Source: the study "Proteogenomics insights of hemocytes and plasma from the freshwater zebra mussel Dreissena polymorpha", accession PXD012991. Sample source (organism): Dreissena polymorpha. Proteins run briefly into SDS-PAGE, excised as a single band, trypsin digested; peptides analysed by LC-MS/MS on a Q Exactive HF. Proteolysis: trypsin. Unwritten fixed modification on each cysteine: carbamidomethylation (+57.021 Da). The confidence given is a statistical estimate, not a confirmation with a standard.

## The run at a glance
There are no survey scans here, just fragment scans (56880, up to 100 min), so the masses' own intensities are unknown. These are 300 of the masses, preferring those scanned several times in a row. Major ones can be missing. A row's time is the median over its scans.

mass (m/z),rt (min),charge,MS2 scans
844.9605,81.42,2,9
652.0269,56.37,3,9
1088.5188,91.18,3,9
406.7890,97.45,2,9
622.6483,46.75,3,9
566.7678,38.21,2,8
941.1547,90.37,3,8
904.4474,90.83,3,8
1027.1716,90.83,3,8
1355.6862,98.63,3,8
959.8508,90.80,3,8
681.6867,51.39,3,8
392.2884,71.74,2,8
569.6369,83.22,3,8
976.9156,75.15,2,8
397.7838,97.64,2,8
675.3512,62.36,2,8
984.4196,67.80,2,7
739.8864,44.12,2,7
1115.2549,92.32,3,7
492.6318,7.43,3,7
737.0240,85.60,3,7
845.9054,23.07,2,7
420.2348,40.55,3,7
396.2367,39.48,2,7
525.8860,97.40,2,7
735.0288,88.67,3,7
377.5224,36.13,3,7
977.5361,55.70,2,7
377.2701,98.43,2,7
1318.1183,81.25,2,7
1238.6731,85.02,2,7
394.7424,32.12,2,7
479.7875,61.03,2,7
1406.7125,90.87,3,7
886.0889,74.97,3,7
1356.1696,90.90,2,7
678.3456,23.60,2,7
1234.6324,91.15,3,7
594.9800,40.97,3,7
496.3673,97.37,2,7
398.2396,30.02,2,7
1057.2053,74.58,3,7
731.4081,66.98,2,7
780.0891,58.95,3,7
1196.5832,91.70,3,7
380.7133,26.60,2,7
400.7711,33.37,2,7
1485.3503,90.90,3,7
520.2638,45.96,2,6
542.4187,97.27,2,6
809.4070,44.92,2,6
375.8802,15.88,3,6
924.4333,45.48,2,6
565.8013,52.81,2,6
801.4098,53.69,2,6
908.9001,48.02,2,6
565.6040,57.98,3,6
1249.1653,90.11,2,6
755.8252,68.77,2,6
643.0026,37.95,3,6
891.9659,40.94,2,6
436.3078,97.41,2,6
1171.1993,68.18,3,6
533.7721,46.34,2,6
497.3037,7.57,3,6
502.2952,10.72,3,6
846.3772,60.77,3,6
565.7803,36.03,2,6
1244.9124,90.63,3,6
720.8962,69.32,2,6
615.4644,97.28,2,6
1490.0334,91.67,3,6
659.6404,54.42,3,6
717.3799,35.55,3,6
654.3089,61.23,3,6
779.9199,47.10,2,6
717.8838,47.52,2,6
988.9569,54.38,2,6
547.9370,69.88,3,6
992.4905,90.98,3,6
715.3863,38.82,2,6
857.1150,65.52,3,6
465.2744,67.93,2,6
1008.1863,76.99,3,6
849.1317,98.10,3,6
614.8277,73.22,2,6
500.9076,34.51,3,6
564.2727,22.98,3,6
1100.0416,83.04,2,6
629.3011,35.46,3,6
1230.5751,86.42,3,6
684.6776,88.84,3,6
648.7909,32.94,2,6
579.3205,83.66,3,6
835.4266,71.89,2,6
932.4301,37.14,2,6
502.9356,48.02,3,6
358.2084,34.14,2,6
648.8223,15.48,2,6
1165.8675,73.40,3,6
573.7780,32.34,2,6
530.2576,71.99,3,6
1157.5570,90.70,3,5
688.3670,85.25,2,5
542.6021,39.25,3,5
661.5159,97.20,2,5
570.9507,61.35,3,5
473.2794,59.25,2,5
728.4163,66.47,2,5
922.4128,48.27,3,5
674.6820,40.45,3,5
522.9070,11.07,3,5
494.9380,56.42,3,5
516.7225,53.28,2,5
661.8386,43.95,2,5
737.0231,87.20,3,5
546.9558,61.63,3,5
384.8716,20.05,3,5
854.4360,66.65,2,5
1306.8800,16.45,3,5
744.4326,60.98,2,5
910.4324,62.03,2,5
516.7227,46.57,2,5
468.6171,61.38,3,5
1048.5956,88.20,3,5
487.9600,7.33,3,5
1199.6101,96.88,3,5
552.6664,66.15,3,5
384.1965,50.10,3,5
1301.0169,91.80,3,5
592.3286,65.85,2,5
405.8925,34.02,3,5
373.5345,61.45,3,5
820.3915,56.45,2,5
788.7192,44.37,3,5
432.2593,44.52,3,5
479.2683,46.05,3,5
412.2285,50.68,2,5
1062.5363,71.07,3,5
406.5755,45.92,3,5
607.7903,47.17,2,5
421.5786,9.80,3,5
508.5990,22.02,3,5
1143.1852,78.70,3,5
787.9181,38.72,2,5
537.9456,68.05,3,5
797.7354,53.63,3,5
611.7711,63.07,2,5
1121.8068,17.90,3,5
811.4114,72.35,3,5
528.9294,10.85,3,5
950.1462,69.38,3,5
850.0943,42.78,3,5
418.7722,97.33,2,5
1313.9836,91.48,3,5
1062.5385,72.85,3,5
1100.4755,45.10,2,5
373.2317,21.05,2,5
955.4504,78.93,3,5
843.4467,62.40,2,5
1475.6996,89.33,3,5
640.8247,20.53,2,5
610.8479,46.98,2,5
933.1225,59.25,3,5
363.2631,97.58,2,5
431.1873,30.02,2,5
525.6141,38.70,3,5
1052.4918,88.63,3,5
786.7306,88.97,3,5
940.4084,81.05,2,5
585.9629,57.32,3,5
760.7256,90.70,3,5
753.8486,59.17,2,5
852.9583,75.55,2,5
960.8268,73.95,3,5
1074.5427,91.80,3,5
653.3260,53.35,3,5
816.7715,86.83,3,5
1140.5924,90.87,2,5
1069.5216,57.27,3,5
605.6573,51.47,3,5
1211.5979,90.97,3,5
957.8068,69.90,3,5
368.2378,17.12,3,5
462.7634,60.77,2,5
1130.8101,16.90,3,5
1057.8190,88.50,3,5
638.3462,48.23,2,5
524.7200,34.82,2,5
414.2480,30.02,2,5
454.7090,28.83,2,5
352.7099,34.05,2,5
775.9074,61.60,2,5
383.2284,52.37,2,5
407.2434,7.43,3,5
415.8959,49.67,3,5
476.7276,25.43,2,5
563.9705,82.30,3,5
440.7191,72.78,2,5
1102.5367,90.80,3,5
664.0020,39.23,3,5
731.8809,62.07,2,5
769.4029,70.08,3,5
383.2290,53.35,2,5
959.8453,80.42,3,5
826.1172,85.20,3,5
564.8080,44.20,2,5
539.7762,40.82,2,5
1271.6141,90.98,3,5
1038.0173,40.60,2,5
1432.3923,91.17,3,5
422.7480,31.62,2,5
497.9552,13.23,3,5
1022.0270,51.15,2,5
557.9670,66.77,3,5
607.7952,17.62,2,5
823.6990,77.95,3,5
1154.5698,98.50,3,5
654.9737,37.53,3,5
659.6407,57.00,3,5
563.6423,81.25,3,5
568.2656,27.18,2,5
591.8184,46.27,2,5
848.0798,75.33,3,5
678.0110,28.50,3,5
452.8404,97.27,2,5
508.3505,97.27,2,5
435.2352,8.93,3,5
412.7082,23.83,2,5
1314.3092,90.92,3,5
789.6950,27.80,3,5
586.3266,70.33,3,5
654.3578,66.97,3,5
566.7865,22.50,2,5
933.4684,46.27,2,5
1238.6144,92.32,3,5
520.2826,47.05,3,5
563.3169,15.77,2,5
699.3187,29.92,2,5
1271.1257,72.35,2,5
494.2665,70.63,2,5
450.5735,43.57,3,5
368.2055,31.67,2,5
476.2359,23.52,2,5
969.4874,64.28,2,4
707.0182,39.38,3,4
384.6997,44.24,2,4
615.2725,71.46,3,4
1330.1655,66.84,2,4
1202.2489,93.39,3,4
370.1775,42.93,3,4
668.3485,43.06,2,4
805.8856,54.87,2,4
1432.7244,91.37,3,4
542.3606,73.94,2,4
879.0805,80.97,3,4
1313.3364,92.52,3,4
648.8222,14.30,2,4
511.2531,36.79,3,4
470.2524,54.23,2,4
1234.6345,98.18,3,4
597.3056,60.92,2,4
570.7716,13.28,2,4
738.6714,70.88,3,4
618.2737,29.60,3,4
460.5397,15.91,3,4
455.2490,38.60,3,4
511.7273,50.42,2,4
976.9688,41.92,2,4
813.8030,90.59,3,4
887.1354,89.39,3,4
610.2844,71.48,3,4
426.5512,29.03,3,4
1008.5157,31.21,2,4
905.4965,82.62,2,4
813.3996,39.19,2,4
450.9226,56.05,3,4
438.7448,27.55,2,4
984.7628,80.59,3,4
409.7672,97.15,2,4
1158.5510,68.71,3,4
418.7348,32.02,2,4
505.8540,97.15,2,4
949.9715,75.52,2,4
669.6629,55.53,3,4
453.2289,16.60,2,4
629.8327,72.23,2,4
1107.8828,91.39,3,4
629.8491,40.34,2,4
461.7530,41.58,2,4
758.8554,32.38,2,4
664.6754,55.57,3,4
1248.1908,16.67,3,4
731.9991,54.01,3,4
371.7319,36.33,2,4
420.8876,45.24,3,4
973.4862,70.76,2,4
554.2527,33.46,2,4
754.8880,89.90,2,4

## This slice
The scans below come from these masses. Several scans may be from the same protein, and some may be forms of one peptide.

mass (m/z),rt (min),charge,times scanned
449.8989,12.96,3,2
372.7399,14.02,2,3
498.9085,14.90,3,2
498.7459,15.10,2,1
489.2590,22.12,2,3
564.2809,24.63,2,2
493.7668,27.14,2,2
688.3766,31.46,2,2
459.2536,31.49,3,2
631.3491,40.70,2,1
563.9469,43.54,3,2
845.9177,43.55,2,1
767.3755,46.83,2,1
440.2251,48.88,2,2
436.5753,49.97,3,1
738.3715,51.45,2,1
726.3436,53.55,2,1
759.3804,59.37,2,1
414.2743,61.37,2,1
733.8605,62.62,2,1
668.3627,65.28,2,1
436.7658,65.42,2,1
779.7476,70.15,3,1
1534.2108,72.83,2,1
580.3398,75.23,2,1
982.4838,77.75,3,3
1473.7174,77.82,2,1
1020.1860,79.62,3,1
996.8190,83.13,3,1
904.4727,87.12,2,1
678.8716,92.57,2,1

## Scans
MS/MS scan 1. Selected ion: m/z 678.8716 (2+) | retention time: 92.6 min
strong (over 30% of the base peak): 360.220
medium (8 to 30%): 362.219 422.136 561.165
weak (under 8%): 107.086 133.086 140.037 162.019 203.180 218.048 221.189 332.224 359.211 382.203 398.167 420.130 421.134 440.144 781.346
Labelled peaks: none made
Candidate: no peptide assigned

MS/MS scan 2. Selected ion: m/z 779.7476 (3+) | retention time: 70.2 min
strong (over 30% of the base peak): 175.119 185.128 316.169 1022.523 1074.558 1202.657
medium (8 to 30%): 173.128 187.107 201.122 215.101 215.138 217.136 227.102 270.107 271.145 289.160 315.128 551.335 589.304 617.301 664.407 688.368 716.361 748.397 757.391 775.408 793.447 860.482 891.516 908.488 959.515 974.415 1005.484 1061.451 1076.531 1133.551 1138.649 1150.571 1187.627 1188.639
Labelled peaks: 551.335 [y(4)], 664.407 [y(5)], 793.447 [y(6)], 908.488 [y(7)], 1022.523 [y(8)], 1150.571 [y(9)], 589.304 [b(5)], 688.368 [b(6)], 775.408 [b(7)], 959.515 [b(9)], 1074.558 [b(10)], 1187.627 [b(11)], 1005.484 [y(8)-NH3], 1133.551 [y(9)-NH3], 716.361 [y(12)-H2O++], 757.391 [b(7)-H2O], 173.128 [internal SL-CO], 185.128 [internal LA], 187.107 [internal VS], 201.122 [internal SL], 215.138 [internal IT], 1188.639 [b(11) M+1]
Candidate: GRVFEVSLADLQNDEITFRK [99%]
Protein: Small ribosomal subunit protein eS1 (DPMN_115966, A0A9D4KNV9)

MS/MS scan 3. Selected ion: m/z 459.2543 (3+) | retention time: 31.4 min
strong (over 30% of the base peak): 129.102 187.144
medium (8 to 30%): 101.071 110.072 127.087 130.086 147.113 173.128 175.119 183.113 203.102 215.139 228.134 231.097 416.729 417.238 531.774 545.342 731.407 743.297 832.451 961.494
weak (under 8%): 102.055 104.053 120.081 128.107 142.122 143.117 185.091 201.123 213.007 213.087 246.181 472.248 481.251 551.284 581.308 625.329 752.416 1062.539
Labelled peaks: 175.119 [y(1)], 545.342 [y(4)], 731.407 [y(6)], 832.451 [y(7)], 416.729 [y(7)++], 961.494 [y(8)], 481.251 [y(8)++], 1062.539 [y(9)], 531.774 [y(9)++], 581.308 [y(10)++], 215.139 [b(2)], 472.248 [y(8)-H2O++], 187.144 [a(2)], 173.128 [internal VT-CO], 183.113 [internal VT-H2O], 201.123 [internal VT], 203.102 [internal TE-CO], 213.087 [internal TE-H2O], 231.097 [internal TE], 102.055 [imm E]
Candidate: TIVTETGEKIER [99%]
Protein: Small ribosomal subunit protein eS1 (DPMN_115966, A0A9D4KNV9)

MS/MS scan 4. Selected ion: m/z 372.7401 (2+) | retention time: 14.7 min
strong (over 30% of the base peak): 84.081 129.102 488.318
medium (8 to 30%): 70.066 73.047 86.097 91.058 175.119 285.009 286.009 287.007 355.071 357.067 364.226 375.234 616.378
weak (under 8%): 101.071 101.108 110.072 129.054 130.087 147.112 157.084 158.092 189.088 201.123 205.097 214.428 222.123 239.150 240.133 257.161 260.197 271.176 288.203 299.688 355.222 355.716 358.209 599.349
Labelled peaks: 175.119 [y(1)], 288.203 [y(2)], 375.234 [y(3)], 488.318 [y(4)], 616.378 [y(6)], 257.161 [b(3)], 158.092 [y(1)-NH3], 271.176 [y(2)-NH3], 358.209 [y(3)-NH3], 599.349 [y(6)-NH3], 299.688 [y(6)-H2O++], 239.150 [b(3)-H2O], 240.133 [b(3)-NH3], 101.108 [a(1)], 364.226 [precursor-NH3++], 84.081 [imm K-NH3], 86.097 [imm L/I]
Candidate: KAGISIR [90%]
Protein: ABC transporter domain-containing protein (DPMN_035245, A0A9D4M6Y1)

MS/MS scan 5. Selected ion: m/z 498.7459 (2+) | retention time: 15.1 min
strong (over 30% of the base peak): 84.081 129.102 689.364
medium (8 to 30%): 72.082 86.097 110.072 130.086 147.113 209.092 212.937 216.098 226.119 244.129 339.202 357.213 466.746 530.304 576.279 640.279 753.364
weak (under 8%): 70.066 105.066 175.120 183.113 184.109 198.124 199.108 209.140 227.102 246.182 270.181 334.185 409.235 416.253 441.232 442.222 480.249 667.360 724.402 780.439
Labelled peaks: 147.113 [y(1)], 246.182 [y(2)], 480.249 [y(4)], 640.279 [y(5)], 753.364 [y(6)], 441.232 [y(7)++], 244.129 [b(2)], 357.213 [b(3)], 129.102 [y(1)-H2O], 130.086 [y(1)-NH3], 416.253 [y(4)-CH4SO], 576.279 [y(5)-CH4SO], 689.364 [y(6)-CH4SO], 409.235 [y(7)-CH4SO++], 226.119 [b(2)-H2O], 227.102 [b(2)-NH3], 339.202 [b(3)-H2O], 466.746 [precursor-CH4SO++], 72.082 [imm V], 84.081 [imm K-NH3], 86.097 [imm L/I]
Candidate: DKLCSM[+15.9949]VK [99%]
Protein: Small ribosomal subunit protein eS1 (DPMN_115966, A0A9D4KNV9)

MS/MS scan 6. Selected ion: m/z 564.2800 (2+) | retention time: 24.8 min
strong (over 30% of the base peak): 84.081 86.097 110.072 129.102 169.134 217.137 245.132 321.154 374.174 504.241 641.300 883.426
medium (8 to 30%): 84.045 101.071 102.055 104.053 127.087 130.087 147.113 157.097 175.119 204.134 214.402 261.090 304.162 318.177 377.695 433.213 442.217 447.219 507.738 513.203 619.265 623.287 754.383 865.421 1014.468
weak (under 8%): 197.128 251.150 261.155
Labelled peaks: 147.113 [y(1)], 204.134 [y(2)], 261.155 [y(3)], 318.177 [y(4)], 447.219 [y(5)], 504.241 [y(6)], 641.300 [y(7)], 321.154 [y(7)++], 754.383 [y(8)], 377.695 [y(8)++], 883.426 [y(9)], 442.217 [y(9)++], 1014.468 [y(10)], 507.738 [y(10)++], 245.132 [b(2)], 374.174 [b(3)], 129.102 [y(1)-H2O], 130.087 [y(1)-NH3], 623.287 [y(7)-H2O], 865.421 [y(9)-H2O], 433.213 [y(9)-H2O++], 217.137 [a(2)], 251.150 [internal LH], 261.090 [internal ME], 84.045 [imm E-H2O], 84.081 [imm K-NH3], 86.097 [imm L/I], 102.055 [imm E], 104.053 [imm M], 110.072 [imm H]
Candidate: LMELHGEGGGK [99%]
Protein: Small ribosomal subunit protein eS1 (DPMN_115966, A0A9D4KNV9)

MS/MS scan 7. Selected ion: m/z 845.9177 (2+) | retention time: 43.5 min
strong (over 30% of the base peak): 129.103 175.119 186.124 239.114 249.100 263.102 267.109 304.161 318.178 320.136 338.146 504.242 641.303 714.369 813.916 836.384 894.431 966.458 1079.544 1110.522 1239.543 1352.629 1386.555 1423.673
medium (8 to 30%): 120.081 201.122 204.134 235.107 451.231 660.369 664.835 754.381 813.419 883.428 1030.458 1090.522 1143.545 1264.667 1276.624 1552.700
Labelled peaks: 204.134 [y(2)], 318.178 [y(4)], 504.242 [y(6)], 641.303 [y(7)], 754.381 [y(8)], 883.428 [y(9)], 1030.458 [y(10)], 1143.545 [y(11)], 664.835 [y(13)++], 714.369 [y(14)++], 263.102 [b(2)], 660.369 [b(6)], 129.103 [y(1)-H2O], 186.124 [y(2)-H2O], 966.458 [y(10)-CH4SO], 1079.544 [y(11)-CH4SO], 1264.667 [y(13)-CH4SO], 235.107 [a(2)], 813.419 [precursor-CH4SO++], 120.081 [imm F], 813.916 [precursor-CH4SO++ M+1]
Candidate: FDVGKLM[+15.9949]ELHGEGGGK picked at isotope +1 [99%]
Protein: Small ribosomal subunit protein eS1 (DPMN_115966, A0A9D4KNV9)

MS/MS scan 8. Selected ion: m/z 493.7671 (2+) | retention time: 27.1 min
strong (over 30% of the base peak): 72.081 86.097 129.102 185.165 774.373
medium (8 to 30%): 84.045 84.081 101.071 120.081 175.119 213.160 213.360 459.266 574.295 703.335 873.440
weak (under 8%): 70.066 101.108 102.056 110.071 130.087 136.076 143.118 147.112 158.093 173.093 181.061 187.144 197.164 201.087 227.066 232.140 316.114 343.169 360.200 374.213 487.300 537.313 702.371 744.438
Labelled peaks: 175.119 [y(1)], 232.140 [y(2)], 360.200 [y(3)], 459.266 [y(4)], 574.295 [y(5)], 703.335 [y(6)], 774.373 [y(7)], 873.440 [y(8)], 213.160 [b(2)], 158.093 [y(1)-NH3], 343.169 [y(3)-NH3], 185.165 [a(2)], 173.093 [internal AE-CO], 201.087 [internal AE], 316.114 [internal AED], 72.081 [imm V], 84.045 [imm E-H2O], 86.097 [imm L/I], 101.071 [imm Q], 102.056 [imm E]
Candidate: LVAEDVQGR [99%]
Protein: Small ribosomal subunit protein eS1 (DPMN_115966, A0A9D4KNV9)

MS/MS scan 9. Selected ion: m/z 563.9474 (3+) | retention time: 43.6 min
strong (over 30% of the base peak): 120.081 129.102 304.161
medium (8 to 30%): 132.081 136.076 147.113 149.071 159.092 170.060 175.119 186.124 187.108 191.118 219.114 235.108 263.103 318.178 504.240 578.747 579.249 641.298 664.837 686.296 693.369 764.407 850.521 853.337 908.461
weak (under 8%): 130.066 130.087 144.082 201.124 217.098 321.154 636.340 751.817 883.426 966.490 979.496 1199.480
Compared with scan 6, this peptide measures about 562.27 Da heavier. The peaks in common include that scan's y(1), y(4), y(6), y(7), y(7)++ and y(9).
Labelled peaks: 147.113 [y(1)], 318.178 [y(4)], 504.240 [y(6)], 641.298 [y(7)], 321.154 [y(7)++], 883.426 [y(9)], 664.837 [y(13)++], 263.103 [b(2)], 129.102 [y(1)-H2O], 130.087 [y(1)-NH3], 186.124 [y(2)-H2O], 187.108 [y(2)-NH3], 235.108 [a(2)], 120.081 [imm F]
Candidate: FDVGKLM[+15.9949]ELHGEGGGK [90%]
Protein: Small ribosomal subunit protein eS1 (DPMN_115966, A0A9D4KNV9)

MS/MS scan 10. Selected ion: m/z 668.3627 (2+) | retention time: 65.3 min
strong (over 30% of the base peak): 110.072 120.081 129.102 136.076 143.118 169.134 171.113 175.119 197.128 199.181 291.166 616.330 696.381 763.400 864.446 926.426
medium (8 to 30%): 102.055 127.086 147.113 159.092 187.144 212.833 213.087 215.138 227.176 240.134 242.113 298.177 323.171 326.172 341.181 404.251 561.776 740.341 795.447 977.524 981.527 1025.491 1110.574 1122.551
Labelled peaks: 147.113 [y(1)], 291.166 [y(3)], 404.251 [y(4)], 616.330 [y(6)], 763.400 [y(7)], 864.446 [y(8)], 977.524 [y(9)], 171.113 [b(2)], 129.102 [y(1)-H2O], 240.134 [b(3)-H2O], 341.181 [b(4)-H2O], 143.118 [a(2)], 187.144 [internal TI-CO], 197.128 [internal TI-H2O], 213.087 [internal PD], 215.138 [internal TI], 326.172 [internal PDI], 120.081 [imm F]
Candidate: VASTITFPDISGK [99%]
Protein: Bactericidal permeability-increasing protein (DPMN_169894, A0A9D4DYI6)
Another precursor seems to contribute: GSAPVWEDFTTK (2+), giving 740.341 [y(6)], 926.426 [y(7)], 1025.491 [y(8)], 1122.551 [y(9)]

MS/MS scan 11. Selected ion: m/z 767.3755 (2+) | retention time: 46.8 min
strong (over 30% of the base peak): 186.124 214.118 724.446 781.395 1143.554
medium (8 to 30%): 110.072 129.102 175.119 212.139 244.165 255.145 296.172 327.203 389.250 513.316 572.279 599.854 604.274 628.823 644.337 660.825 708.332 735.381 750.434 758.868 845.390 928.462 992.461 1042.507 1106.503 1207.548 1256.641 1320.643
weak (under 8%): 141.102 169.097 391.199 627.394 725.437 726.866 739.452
Labelled peaks: 175.119 [y(1)], 389.250 [y(3)], 708.332 [y(6)], 845.390 [y(7)], 992.461 [y(8)], 1106.503 [y(9)], 1207.548 [y(10)], 604.274 [y(10)++], 1320.643 [y(11)], 660.825 [y(11)++], 214.118 [b(2)], 327.203 [b(3)], 644.337 [y(6)-CH4SO], 781.395 [y(7)-CH4SO], 928.462 [y(8)-CH4SO], 1042.507 [y(9)-CH4SO], 1143.554 [y(10)-CH4SO], 572.279 [y(10)-CH4SO++], 1256.641 [y(11)-CH4SO], 628.823 [y(11)-CH4SO++], 186.124 [a(2)], 735.381 [precursor-CH4SO++], 758.868 [precursor-NH3++], 110.072 [imm H]
Candidate: NVLTNFHGM[+15.9949]DLTR [99%]
Protein: Small ribosomal subunit protein eS1 (DPMN_115966, A0A9D4KNV9)

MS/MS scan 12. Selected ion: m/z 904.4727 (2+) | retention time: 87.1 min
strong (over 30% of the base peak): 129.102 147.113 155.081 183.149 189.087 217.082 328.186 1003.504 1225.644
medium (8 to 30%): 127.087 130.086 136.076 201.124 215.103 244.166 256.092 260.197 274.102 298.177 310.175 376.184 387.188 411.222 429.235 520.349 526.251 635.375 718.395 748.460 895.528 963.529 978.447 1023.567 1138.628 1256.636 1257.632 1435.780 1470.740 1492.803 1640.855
Labelled peaks: 147.113 [y(1)], 260.197 [y(2)], 520.349 [y(4)], 635.375 [y(5)], 748.460 [y(6)], 895.528 [y(7)], 1225.644 [y(10)], 1435.780 [y(12)], 718.395 [y(12)++], 1492.803 [y(13)], 217.082 [b(2)], 129.102 [y(1)-H2O], 130.086 [y(1)-NH3], 189.087 [a(2)], 127.087 [internal GP-CO], 155.081 [internal GP], 201.124 [internal IS], 298.177 [internal PIS], 376.184 [internal FID]
Candidate: SEVGPISDQFIDFLIK [90%]
Protein: Bactericidal permeability-increasing protein (DPMN_169894, A0A9D4DYI6)

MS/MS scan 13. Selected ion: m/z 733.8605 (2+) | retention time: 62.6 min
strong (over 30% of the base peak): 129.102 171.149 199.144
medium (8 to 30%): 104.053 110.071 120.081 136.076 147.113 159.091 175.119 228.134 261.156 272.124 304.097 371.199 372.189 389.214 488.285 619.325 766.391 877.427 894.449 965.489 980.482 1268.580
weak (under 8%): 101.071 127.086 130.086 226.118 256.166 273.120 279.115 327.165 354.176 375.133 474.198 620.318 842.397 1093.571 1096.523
Labelled peaks: none made
Candidate: unidentified

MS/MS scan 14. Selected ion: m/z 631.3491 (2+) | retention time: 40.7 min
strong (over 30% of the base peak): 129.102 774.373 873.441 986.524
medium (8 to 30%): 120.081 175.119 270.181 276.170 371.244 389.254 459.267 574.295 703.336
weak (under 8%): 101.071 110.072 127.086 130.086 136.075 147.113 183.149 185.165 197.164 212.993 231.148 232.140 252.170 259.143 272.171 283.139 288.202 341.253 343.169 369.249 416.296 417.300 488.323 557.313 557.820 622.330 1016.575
Compared with scan 8, this peptide measures about 275.16 Da heavier. The peaks in common include that scan's y(1), y(2), y(4), y(5), y(6), y(7) and y(8). Shifted by that mass: that scan's b(2) to 488.323 (b(4) here).
Labelled peaks: 175.119 [y(1)], 232.140 [y(2)], 459.267 [y(4)], 574.295 [y(5)], 703.336 [y(6)], 774.373 [y(7)], 873.441 [y(8)], 986.524 [y(9)], 276.170 [b(2)], 389.254 [b(3)], 488.323 [b(4)], 343.169 [y(3)-NH3], 259.143 [b(2)-NH3], 371.244 [b(3)-H2O], 341.253 [internal KLV], 101.071 [imm Q], 120.081 [imm F]
Candidate: FKLVAEDVQGR [99%]
Protein: Small ribosomal subunit protein eS1 (DPMN_115966, A0A9D4KNV9)

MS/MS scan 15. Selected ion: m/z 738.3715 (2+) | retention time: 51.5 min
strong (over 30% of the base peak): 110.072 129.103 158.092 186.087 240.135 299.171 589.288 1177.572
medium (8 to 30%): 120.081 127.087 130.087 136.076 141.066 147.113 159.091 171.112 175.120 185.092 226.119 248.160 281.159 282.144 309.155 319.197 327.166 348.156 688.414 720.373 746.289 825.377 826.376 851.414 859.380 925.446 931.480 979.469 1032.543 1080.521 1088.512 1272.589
Labelled peaks: 147.113 [y(1)], 248.160 [y(2)], 319.197 [y(3)], 720.373 [y(6)], 851.414 [y(7)], 979.469 [y(8)], 1080.521 [y(9)], 1177.572 [y(10)], 589.288 [y(10)++], 186.087 [b(2)], 299.171 [b(3)], 129.103 [y(1)-H2O], 130.087 [y(1)-NH3], 281.159 [b(3)-H2O], 282.144 [b(3)-NH3], 158.092 [a(2)], 309.155 [internal PTQ-H2O], 327.166 [internal PTQ]
Candidate: NALPTQMCQLATK [99%]
Protein: Bactericidal permeability-increasing protein (DPMN_169894, A0A9D4DYI6)

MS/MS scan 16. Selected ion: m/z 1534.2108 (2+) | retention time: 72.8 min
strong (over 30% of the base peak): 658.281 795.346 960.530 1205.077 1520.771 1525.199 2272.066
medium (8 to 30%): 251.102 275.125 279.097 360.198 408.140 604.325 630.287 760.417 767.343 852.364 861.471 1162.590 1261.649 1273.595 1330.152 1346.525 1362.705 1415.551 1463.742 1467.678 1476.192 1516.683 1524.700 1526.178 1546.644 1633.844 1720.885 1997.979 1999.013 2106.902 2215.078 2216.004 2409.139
Labelled peaks: 360.198 [y(3)], 604.325 [y(5)], 760.417 [y(7)], 861.471 [y(8)], 960.530 [y(9)], 1162.590 [y(11)], 1261.649 [y(12)], 1362.705 [y(13)], 1463.742 [y(14)], 1520.771 [y(15)], 1633.844 [y(16)], 1720.885 [y(17)], 1997.979 [y(20)], 2215.078 [y(22)], 2272.066 [y(23)], 2409.139 [y(24)], 1205.077 [y(24)++], 1273.595 [y(25)++], 1330.152 [y(26)++], 1476.192 [y(28)++], 279.097 [b(2)], 408.140 [b(3)], 658.281 [b(5)], 795.346 [b(6)], 852.364 [b(7)], 1346.525 [b(12)], 1546.644 [b(14)], 2106.902 [b(20)], 1467.678 [y(28)-NH3++], 1415.551 [b(13)-H2O], 251.102 [a(2)], 630.287 [a(5)], 767.343 [a(6)], 1524.700 [precursor-H2O++], 1525.199 [precursor-NH3++], 275.125 [internal HH]
Candidate: DYEIHHGGCGGYSIGTTVSDVTGVMIGQR picked at isotope +1 [99%]
Protein: Sushi domain-containing protein (DPMN_100300, A0A9D4LH93)

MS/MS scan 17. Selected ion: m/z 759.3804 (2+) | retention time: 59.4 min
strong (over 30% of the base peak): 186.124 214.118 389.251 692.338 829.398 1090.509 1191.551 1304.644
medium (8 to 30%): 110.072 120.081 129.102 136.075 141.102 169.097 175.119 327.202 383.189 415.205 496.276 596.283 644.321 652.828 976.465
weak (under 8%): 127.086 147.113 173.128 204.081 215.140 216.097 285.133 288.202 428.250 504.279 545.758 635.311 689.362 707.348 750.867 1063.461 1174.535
Against scan 11, the neutral mass is about 15.99 Da lighter. Recurring here: that scan's b(2), b(3), y(1) and y(3). Moved by the same mass: scan 11's y(6) to 692.338, y(7) to 829.398, y(8) to 976.465, y(9) to 1090.509, y(10) to 1191.551.
Labelled peaks: 175.119 [y(1)], 389.251 [y(3)], 504.279 [y(4)], 692.338 [y(6)], 829.398 [y(7)], 415.205 [y(7)++], 976.465 [y(8)], 1090.509 [y(9)], 545.758 [y(9)++], 1191.551 [y(10)], 596.283 [y(10)++], 1304.644 [y(11)], 652.828 [y(11)++], 214.118 [b(2)], 327.202 [b(3)], 428.250 [b(4)], 689.362 [b(6)], 1174.535 [y(10)-NH3], 186.124 [a(2)], 750.867 [precursor-NH3++], 215.140 [internal LT], 216.097 [internal TN], 285.133 [internal FH], 110.072 [imm H], 120.081 [imm F]
Candidate: NVLTNFHGMDLTR [99%]
Protein: Small ribosomal subunit protein eS1 (DPMN_115966, A0A9D4KNV9)

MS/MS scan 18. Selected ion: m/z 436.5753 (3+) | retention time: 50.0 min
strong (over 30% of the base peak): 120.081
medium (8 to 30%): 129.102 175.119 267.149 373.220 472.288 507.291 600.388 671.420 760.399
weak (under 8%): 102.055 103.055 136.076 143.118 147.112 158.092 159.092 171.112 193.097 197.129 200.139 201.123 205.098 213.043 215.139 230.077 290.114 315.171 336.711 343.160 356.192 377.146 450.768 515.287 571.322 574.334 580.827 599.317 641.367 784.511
Labelled peaks: 175.119 [y(1)], 373.220 [y(3)], 472.288 [y(4)], 600.388 [y(5)], 671.420 [y(6)], 784.511 [y(7)], 507.291 [y(10)++], 580.827 [y(11)++], 158.092 [y(1)-NH3], 356.192 [y(3)-NH3], 267.149 [a(2)], 197.129 [internal VP], 200.139 [internal AK], 205.098 [internal FG], 230.077 [internal GGD], 343.160 [internal GGDI], 377.146 [internal FGGD], 120.081 [imm F]
Candidate: FFGGDIAKVPTR [99%]
Protein: Glucosamine-6-phosphate isomerase (DPMN_115620, A0A9D4QTI7)

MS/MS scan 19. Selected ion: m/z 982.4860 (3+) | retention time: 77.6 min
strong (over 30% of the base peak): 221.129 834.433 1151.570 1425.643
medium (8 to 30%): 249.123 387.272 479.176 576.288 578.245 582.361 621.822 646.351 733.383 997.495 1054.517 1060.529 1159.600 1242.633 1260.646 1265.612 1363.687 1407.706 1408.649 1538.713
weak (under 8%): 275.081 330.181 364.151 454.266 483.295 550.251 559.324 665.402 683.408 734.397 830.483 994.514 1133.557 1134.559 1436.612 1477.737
Labelled peaks: 387.272 [y(3)], 559.324 [y(5)], 646.351 [y(6)], 733.383 [y(7)], 834.433 [y(8)], 997.495 [y(9)], 1054.517 [y(10)], 1151.570 [y(11)], 576.288 [y(11)++], 1265.612 [y(12)], 1425.643 [y(13)], 1538.713 [y(14)], 249.123 [b(2)], 364.151 [b(3)], 479.176 [b(4)], 578.245 [b(5)], 1060.529 [b(10)], 1159.600 [b(11)], 1260.646 [b(12)], 1407.706 [b(13)], 1133.557 [y(11)-H2O], 1242.633 [b(12)-H2O], 621.822 [b(12)-H2O++], 221.129 [a(2)], 550.251 [a(5)], 275.081 [internal CN], 454.266 [internal PGSIV], 1134.559 [y(11)-H2O M+1]
Candidate: TFDDVKPGSIVTFICNPGYTSSGDLVR [99%]
Protein: Sushi domain-containing protein (DPMN_100300, A0A9D4LH93)

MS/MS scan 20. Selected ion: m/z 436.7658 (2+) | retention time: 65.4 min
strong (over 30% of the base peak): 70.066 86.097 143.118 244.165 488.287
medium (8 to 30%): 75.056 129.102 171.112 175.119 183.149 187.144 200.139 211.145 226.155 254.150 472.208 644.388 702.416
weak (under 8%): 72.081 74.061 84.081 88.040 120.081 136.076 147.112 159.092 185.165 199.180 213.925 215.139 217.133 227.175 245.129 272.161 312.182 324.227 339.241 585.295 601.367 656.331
Labelled peaks: 147.112 [y(1)], 244.165 [y(2)], 488.287 [y(4)], 601.367 [y(5)], 702.416 [y(6)], 171.112 [b(2)], 272.161 [b(3)], 129.102 [y(1)-H2O], 226.155 [y(2)-H2O], 254.150 [b(3)-H2O], 143.118 [a(2)], 187.144 [internal IT-CO], 215.139 [internal IT], 217.133 [internal PF-CO], 245.129 [internal PF], 70.066 [imm P], 74.061 [imm T], 84.081 [imm K-NH3], 86.097 [imm L/I], 120.081 [imm F]
Candidate: GITLPFPK [99%]
Protein: Bactericidal permeability-increasing protein (DPMN_169894, A0A9D4DYI6)
Another precursor seems to contribute: LPLLVDAICHR (3+), giving 175.119 [y(1)], 211.145 [b(2)], 324.227 [b(3)], 472.208 [y(3)], 585.295 [y(4)], 656.331 [y(5)]

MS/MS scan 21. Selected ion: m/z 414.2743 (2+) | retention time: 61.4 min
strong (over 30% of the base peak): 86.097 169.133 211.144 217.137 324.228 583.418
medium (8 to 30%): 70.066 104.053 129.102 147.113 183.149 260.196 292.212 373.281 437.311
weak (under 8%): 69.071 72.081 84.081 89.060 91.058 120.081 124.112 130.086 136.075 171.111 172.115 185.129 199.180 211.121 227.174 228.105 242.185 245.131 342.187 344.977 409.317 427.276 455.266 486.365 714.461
Labelled peaks: 147.113 [y(1)], 260.196 [y(2)], 373.281 [y(3)], 486.365 [y(4)], 583.418 [y(5)], 292.212 [y(5)++], 714.461 [y(6)], 245.131 [b(2)], 342.187 [b(3)], 455.266 [b(4)], 129.102 [y(1)-H2O], 130.086 [y(1)-NH3], 242.185 [y(2)-H2O], 217.137 [a(2)], 427.276 [a(4)], 183.149 [internal PL-CO], 199.180 [internal LI-CO], 211.144 [internal PL], 227.174 [internal LI], 324.228 [internal PLI], 437.311 [internal PLII], 70.066 [imm P], 84.081 [imm K-NH3], 86.097 [imm L/I], 104.053 [imm M]
Candidate: IMPLIIK [99%]
Protein: Uncharacterized protein (DPMN_021271, A0A9D4NNX3)

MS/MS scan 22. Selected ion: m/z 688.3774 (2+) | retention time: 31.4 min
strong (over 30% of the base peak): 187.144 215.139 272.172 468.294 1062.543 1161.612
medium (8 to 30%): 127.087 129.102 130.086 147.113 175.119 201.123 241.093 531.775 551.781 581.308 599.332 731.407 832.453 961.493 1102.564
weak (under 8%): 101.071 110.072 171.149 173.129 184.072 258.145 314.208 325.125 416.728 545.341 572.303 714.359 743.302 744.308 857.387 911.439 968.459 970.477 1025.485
Same neutral mass as scan 3, at another charge and at about the same time. Recurring here: that scan's y(4), y(6), y(7), y(7)++, y(8), y(9), y(9)++ and y(10)++.
Labelled peaks: 175.119 [y(1)], 545.341 [y(4)], 731.407 [y(6)], 832.453 [y(7)], 416.728 [y(7)++], 961.493 [y(8)], 1062.543 [y(9)], 531.775 [y(9)++], 1161.612 [y(10)], 581.308 [y(10)++], 215.139 [b(2)], 314.208 [b(3)], 572.303 [y(10)-H2O++], 187.144 [a(2)], 173.129 [internal VT-CO], 201.123 [internal VT], 258.145 [internal EK]
Candidate: TIVTETGEKIER [99%]
Protein: Small ribosomal subunit protein eS1 (DPMN_115966, A0A9D4KNV9)

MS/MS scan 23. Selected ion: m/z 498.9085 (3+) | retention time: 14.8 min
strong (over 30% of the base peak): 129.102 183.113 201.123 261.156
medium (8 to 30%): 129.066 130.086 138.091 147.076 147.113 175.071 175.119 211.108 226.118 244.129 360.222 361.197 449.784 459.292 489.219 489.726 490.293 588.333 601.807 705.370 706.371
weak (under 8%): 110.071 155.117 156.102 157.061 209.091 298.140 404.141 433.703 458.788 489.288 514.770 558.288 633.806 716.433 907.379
Labelled peaks: 147.113 [y(1)], 261.156 [y(2)], 360.222 [y(3)], 459.292 [y(4)], 588.333 [y(5)], 716.433 [y(6)], 633.806 [y(11)++], 907.379 [b(8)], 129.102 [y(1)-H2O], 130.086 [y(1)-NH3], 244.129 [y(2)-NH3], 601.807 [y(11)-CH4SO++], 211.108 [b(2)-H2O], 298.140 [b(3)-H2O], 201.123 [a(2)], 404.141 [internal SSND]
Candidate: EVSSNDM[+15.9949]KEVVNK [99%]
Protein: Small ribosomal subunit protein eS1 (DPMN_115966, A0A9D4KNV9)

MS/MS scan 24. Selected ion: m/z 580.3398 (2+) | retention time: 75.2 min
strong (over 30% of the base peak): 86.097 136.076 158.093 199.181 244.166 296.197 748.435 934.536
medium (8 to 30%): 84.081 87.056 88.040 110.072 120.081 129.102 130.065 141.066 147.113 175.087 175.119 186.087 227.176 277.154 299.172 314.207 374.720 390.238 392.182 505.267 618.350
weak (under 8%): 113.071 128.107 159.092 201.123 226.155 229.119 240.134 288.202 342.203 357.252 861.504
Labelled peaks: 147.113 [y(1)], 244.166 [y(2)], 357.252 [y(3)], 861.504 [y(7)], 186.087 [b(2)], 299.172 [b(3)], 129.102 [y(1)-H2O], 226.155 [y(2)-H2O], 87.056 [a(1)], 158.093 [a(2)], 342.203 [internal LDL], 390.238 [internal LYL], 392.182 [internal DLY], 505.267 [internal LDLY], 84.081 [imm K-NH3], 86.097 [imm L/I], 88.040 [imm D], 136.076 [imm Y]
Candidate: NALDLYLIPK [98%]
Protein: Bactericidal permeability-increasing protein (DPMN_169894, A0A9D4DYI6)

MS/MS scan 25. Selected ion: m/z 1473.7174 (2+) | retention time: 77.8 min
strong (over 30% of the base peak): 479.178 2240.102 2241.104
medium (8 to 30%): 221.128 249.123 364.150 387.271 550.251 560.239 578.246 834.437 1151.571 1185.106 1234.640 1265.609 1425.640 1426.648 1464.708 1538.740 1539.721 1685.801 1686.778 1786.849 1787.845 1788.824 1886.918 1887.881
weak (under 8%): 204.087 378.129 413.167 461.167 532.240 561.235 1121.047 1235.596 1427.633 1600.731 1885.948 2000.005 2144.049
Labelled peaks: none made
Candidate: no reliable match

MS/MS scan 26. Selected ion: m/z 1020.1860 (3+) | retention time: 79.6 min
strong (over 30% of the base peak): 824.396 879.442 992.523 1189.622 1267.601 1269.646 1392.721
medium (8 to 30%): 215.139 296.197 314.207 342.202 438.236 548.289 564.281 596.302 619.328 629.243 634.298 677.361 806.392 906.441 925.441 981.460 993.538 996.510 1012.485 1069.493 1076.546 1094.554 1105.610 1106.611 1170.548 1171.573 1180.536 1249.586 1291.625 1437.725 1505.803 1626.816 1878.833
Labelled peaks: 438.236 [y(3)], 596.302 [y(5)], 824.396 [y(7)], 925.441 [y(8)], 1012.485 [y(9)], 1069.493 [y(10)], 1170.548 [y(11)], 1267.601 [y(12)], 634.298 [y(12)++], 1437.725 [y(14)], 906.441 [y(25)+++], 342.202 [b(3)], 806.392 [y(7)-H2O], 1249.586 [y(12)-H2O], 1094.554 [y(20)-NH3++], 1171.573 [y(22)-NH3++], 314.207 [a(3)], 215.139 [internal TL]
Candidate: ILDFNPGPDKYFTLGLPTGSTPMGTYQK [90%]
Protein: Glucosamine-6-phosphate isomerase (DPMN_115620, A0A9D4QTI7)

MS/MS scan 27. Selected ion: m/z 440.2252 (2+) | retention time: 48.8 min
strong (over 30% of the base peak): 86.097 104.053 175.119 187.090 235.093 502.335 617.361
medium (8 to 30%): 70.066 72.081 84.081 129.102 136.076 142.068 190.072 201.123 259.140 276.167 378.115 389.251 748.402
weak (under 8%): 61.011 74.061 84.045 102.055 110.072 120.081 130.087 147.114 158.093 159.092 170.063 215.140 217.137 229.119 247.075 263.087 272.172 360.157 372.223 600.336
Labelled peaks: 175.119 [y(1)], 276.167 [y(2)], 389.251 [y(3)], 502.335 [y(4)], 617.361 [y(5)], 748.402 [y(6)], 263.087 [b(2)], 378.115 [b(3)], 158.093 [y(1)-NH3], 259.140 [y(2)-NH3], 372.223 [y(3)-NH3], 600.336 [y(5)-NH3], 235.093 [a(2)], 201.123 [internal DI-CO], 215.140 [internal IT], 229.119 [internal DI], 247.075 [internal MD], 360.157 [internal MDI], 74.061 [imm T], 86.097 [imm L/I], 104.053 [imm M]
Candidate: MMDIITR [99%]
Protein: Small ribosomal subunit protein eS1 (DPMN_115966, A0A9D4KNV9)

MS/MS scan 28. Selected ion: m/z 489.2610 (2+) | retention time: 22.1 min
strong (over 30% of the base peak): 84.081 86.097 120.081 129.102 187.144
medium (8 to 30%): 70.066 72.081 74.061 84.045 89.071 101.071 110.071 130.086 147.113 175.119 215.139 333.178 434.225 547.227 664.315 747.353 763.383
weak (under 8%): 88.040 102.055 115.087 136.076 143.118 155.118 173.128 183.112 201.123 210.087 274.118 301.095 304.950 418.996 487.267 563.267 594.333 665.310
Compared with scan 22, the neutral mass is about 398.23 Da lighter. The peaks in common include scan 22's b(2). Moved by the same mass: scan 22's y(4) to 147.113 (y(1) here), y(6) to 333.178 (y(3) here), y(7) to 434.225 (y(4) here), y(8) to 563.267 (y(5) here), y(9) to 664.315 (y(6) here).
Labelled peaks: 147.113 [y(1)], 333.178 [y(3)], 434.225 [y(4)], 563.267 [y(5)], 664.315 [y(6)], 763.383 [y(7)], 215.139 [b(2)], 129.102 [y(1)-H2O], 130.086 [y(1)-NH3], 74.061 [a(1)], 187.144 [a(2)], 173.128 [internal VT-CO], 183.112 [internal VT-H2O], 201.123 [internal VT], 72.081 [imm V], 84.045 [imm E-H2O], 84.081 [imm K-NH3], 86.097 [imm L/I], 102.055 [imm E]
Candidate: TIVTETGEK [99%]
Protein: Small ribosomal subunit protein eS1 (DPMN_115966, A0A9D4KNV9)

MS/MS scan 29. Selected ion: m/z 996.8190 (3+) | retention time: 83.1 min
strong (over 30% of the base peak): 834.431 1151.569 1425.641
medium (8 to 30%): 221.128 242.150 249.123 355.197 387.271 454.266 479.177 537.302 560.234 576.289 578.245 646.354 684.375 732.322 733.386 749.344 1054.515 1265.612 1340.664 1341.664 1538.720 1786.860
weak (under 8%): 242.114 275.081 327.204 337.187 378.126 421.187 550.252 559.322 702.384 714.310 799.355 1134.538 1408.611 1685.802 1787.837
Compared with scan 19, this peptide measures about 43.00 Da heavier. The peaks in common include that scan's y(7), y(8), y(10), y(11), y(11)++, y(12), y(13) and y(14).
Labelled peaks: 387.271 [y(3)], 559.322 [y(5)], 646.354 [y(6)], 733.386 [y(7)], 834.431 [y(8)], 1054.515 [y(10)], 1151.569 [y(11)], 576.289 [y(11)++], 1265.612 [y(12)], 1425.641 [y(13)], 1538.720 [y(14)], 1685.802 [y(15)], 249.123 [b(2)], 479.177 [b(4)], 578.245 [b(5)], 749.344 [b(6)], 1134.538 [y(11)-NH3], 1408.611 [y(13)-NH3], 560.234 [b(5)-H2O], 732.322 [b(6)-NH3], 221.128 [a(2)], 550.252 [a(5)], 242.114 [internal PGS], 275.081 [internal CN], 355.197 [internal PGSI], 421.187 [internal FIC], 454.266 [internal PGSIV]
Candidate: TFDDVK[+43.0058]PGSIVTFICNPGYTSSGDLVR [90%]
Protein: Sushi domain-containing protein (DPMN_100300, A0A9D4LH93)

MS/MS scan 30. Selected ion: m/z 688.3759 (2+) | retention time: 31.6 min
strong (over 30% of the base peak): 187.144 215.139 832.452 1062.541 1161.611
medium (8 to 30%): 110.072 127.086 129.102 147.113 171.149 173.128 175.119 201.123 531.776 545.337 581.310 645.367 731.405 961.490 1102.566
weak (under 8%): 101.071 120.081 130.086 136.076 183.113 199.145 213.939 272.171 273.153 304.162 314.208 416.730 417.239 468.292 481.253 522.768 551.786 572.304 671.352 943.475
The same precursor as scan 22 and at about the same time. Shared peaks include scan 22's y(6), y(7), y(7)++, y(8), y(9), y(9)++, y(10) and y(10)++.
Labelled peaks: 175.119 [y(1)], 304.162 [y(2)], 545.337 [y(4)], 731.405 [y(6)], 832.452 [y(7)], 416.730 [y(7)++], 961.490 [y(8)], 481.253 [y(8)++], 1062.541 [y(9)], 531.776 [y(9)++], 1161.611 [y(10)], 581.310 [y(10)++], 215.139 [b(2)], 314.208 [b(3)], 522.768 [y(9)-H2O++], 572.304 [y(10)-H2O++], 187.144 [a(2)], 173.128 [internal VT-CO], 183.113 [internal VT-H2O], 201.123 [internal VT]
Candidate: TIVTETGEKIER [99%]
Protein: Small ribosomal subunit protein eS1 (DPMN_115966, A0A9D4KNV9)

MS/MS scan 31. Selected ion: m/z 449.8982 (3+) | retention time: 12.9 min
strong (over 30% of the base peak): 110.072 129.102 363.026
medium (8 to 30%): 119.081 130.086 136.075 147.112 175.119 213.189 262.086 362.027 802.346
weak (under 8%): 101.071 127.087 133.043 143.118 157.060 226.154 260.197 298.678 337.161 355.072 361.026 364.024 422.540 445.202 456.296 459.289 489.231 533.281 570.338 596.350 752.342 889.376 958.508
Labelled peaks: 147.112 [y(1)], 260.197 [y(2)], 459.289 [y(4)], 596.350 [y(5)], 298.678 [y(5)++], 958.508 [y(8)], 752.342 [b(6)], 445.202 [b(7)++], 129.102 [y(1)-H2O], 130.086 [y(1)-NH3], 337.161 [internal AQH], 101.071 [imm Q], 110.072 [imm H], 133.043 [imm C(cam)], 136.075 [imm Y]
Candidate: KTCYAQHAQIK [99%]
Protein: Small ribosomal subunit protein eS1 (DPMN_115966, A0A9D4KNV9)

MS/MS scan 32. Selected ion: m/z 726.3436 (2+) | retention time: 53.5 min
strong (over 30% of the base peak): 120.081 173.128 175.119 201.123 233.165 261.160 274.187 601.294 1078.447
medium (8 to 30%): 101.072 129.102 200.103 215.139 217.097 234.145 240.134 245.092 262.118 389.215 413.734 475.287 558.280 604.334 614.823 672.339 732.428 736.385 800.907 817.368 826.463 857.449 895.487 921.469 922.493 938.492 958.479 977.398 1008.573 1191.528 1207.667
Labelled peaks: 175.119 [y(1)], 274.187 [y(2)], 389.215 [y(3)], 601.294 [y(5)], 817.368 [y(7)], 977.398 [y(8)], 1078.447 [y(9)], 1191.528 [y(10)], 261.160 [b(2)], 475.287 [b(4)], 233.165 [a(2)], 215.139 [internal IT], 120.081 [imm F]
Candidate: FIITCSEPDDVR [99%]
Protein: Sushi domain-containing protein (DPMN_100300, A0A9D4LH93)

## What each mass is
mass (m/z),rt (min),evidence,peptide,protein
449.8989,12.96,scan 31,KTCYAQHAQIK,Small ribosomal subunit protein eS1 (A0A9D4KNV9)
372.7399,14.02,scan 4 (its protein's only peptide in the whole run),KAGISIR,ABC transporter domain-containing protein (A0A9D4M6Y1) (rests on one peptide)
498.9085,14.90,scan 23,EVSSNDM[+15.9949]KEVVNK,Small ribosomal subunit protein eS1 (A0A9D4KNV9)
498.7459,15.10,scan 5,DKLCSM[+15.9949]VK,Small ribosomal subunit protein eS1 (A0A9D4KNV9)
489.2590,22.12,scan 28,TIVTETGEK,Small ribosomal subunit protein eS1 (A0A9D4KNV9)
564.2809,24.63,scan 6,LMELHGEGGGK,Small ribosomal subunit protein eS1 (A0A9D4KNV9)
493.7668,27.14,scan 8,LVAEDVQGR,Small ribosomal subunit protein eS1 (A0A9D4KNV9)
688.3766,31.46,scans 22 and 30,TIVTETGEKIER,Small ribosomal subunit protein eS1 (A0A9D4KNV9)
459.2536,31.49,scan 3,TIVTETGEKIER,Small ribosomal subunit protein eS1 (A0A9D4KNV9)
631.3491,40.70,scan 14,FKLVAEDVQGR,Small ribosomal subunit protein eS1 (A0A9D4KNV9)
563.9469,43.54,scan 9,FDVGKLM[+15.9949]ELHGEGGGK,Small ribosomal subunit protein eS1 (A0A9D4KNV9)
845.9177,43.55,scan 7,FDVGKLM[+15.9949]ELHGEGGGK picked at isotope +1,Small ribosomal subunit protein eS1 (A0A9D4KNV9)
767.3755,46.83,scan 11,NVLTNFHGM[+15.9949]DLTR,Small ribosomal subunit protein eS1 (A0A9D4KNV9)
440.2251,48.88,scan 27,MMDIITR,Small ribosomal subunit protein eS1 (A0A9D4KNV9)
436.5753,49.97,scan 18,FFGGDIAKVPTR,Glucosamine-6-phosphate isomerase (A0A9D4QTI7)
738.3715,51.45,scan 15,NALPTQMCQLATK,Bactericidal permeability-increasing protein (A0A9D4DYI6)
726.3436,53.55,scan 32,FIITCSEPDDVR,Sushi domain-containing protein (A0A9D4LH93)
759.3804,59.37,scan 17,NVLTNFHGMDLTR,Small ribosomal subunit protein eS1 (A0A9D4KNV9)
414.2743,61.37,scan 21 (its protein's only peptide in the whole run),IMPLIIK,Uncharacterized protein (A0A9D4NNX3) (rests on one peptide)
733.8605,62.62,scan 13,not assigned,-
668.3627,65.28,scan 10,VASTITFPDISGK,Bactericidal permeability-increasing protein (A0A9D4DYI6)
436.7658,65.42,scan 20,GITLPFPK,Bactericidal permeability-increasing protein (A0A9D4DYI6)
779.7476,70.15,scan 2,GRVFEVSLADLQNDEITFRK,Small ribosomal subunit protein eS1 (A0A9D4KNV9)
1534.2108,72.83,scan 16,DYEIHHGGCGGYSIGTTVSDVTGVMIGQR picked at isotope +1,Sushi domain-containing protein (A0A9D4LH93)
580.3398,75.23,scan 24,NALDLYLIPK,Bactericidal permeability-increasing protein (A0A9D4DYI6)
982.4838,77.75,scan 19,TFDDVKPGSIVTFICNPGYTSSGDLVR,Sushi domain-containing protein (A0A9D4LH93)
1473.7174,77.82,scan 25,not assigned,-
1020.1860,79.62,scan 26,ILDFNPGPDKYFTLGLPTGSTPMGTYQK,Glucosamine-6-phosphate isomerase (A0A9D4QTI7)
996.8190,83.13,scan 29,TFDDVK[+43.0058]PGSIVTFICNPGYTSSGDLVR,Sushi domain-containing protein (A0A9D4LH93)
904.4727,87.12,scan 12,SEVGPISDQFIDFLIK,Bactericidal permeability-increasing protein (A0A9D4DYI6)
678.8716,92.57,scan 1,not assigned,-

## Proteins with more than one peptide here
- Scans 2, 3, 5, 6, 7, 8, 9, 11, 14, 17, 22, 23, 27, 28, 30 and 31: 12 peptides of Small ribosomal subunit protein eS1 (DPMN_115966, A0A9D4KNV9). These scans cover residues 64-115, 152-162, 168-187 and 223-250 of its 262 residues.
- Scans 10, 12, 15, 20 and 24: 5 peptides of Bactericidal permeability-increasing protein (DPMN_169894, A0A9D4DYI6). These scans cover residues 58-70, 191-203, 423-448 and 456-463 of its 518 residues.
- Scans 16, 19, 29 and 32: 3 peptides of Sushi domain-containing protein (DPMN_100300, A0A9D4LH93). These scans cover residues 505-545 and 550-576 of its 611 residues.
- Scans 18 and 26: 2 peptides of Glucosamine-6-phosphate isomerase (DPMN_115620, A0A9D4QTI7). These scans cover residues 24-51 and 173-184 of its 270 residues.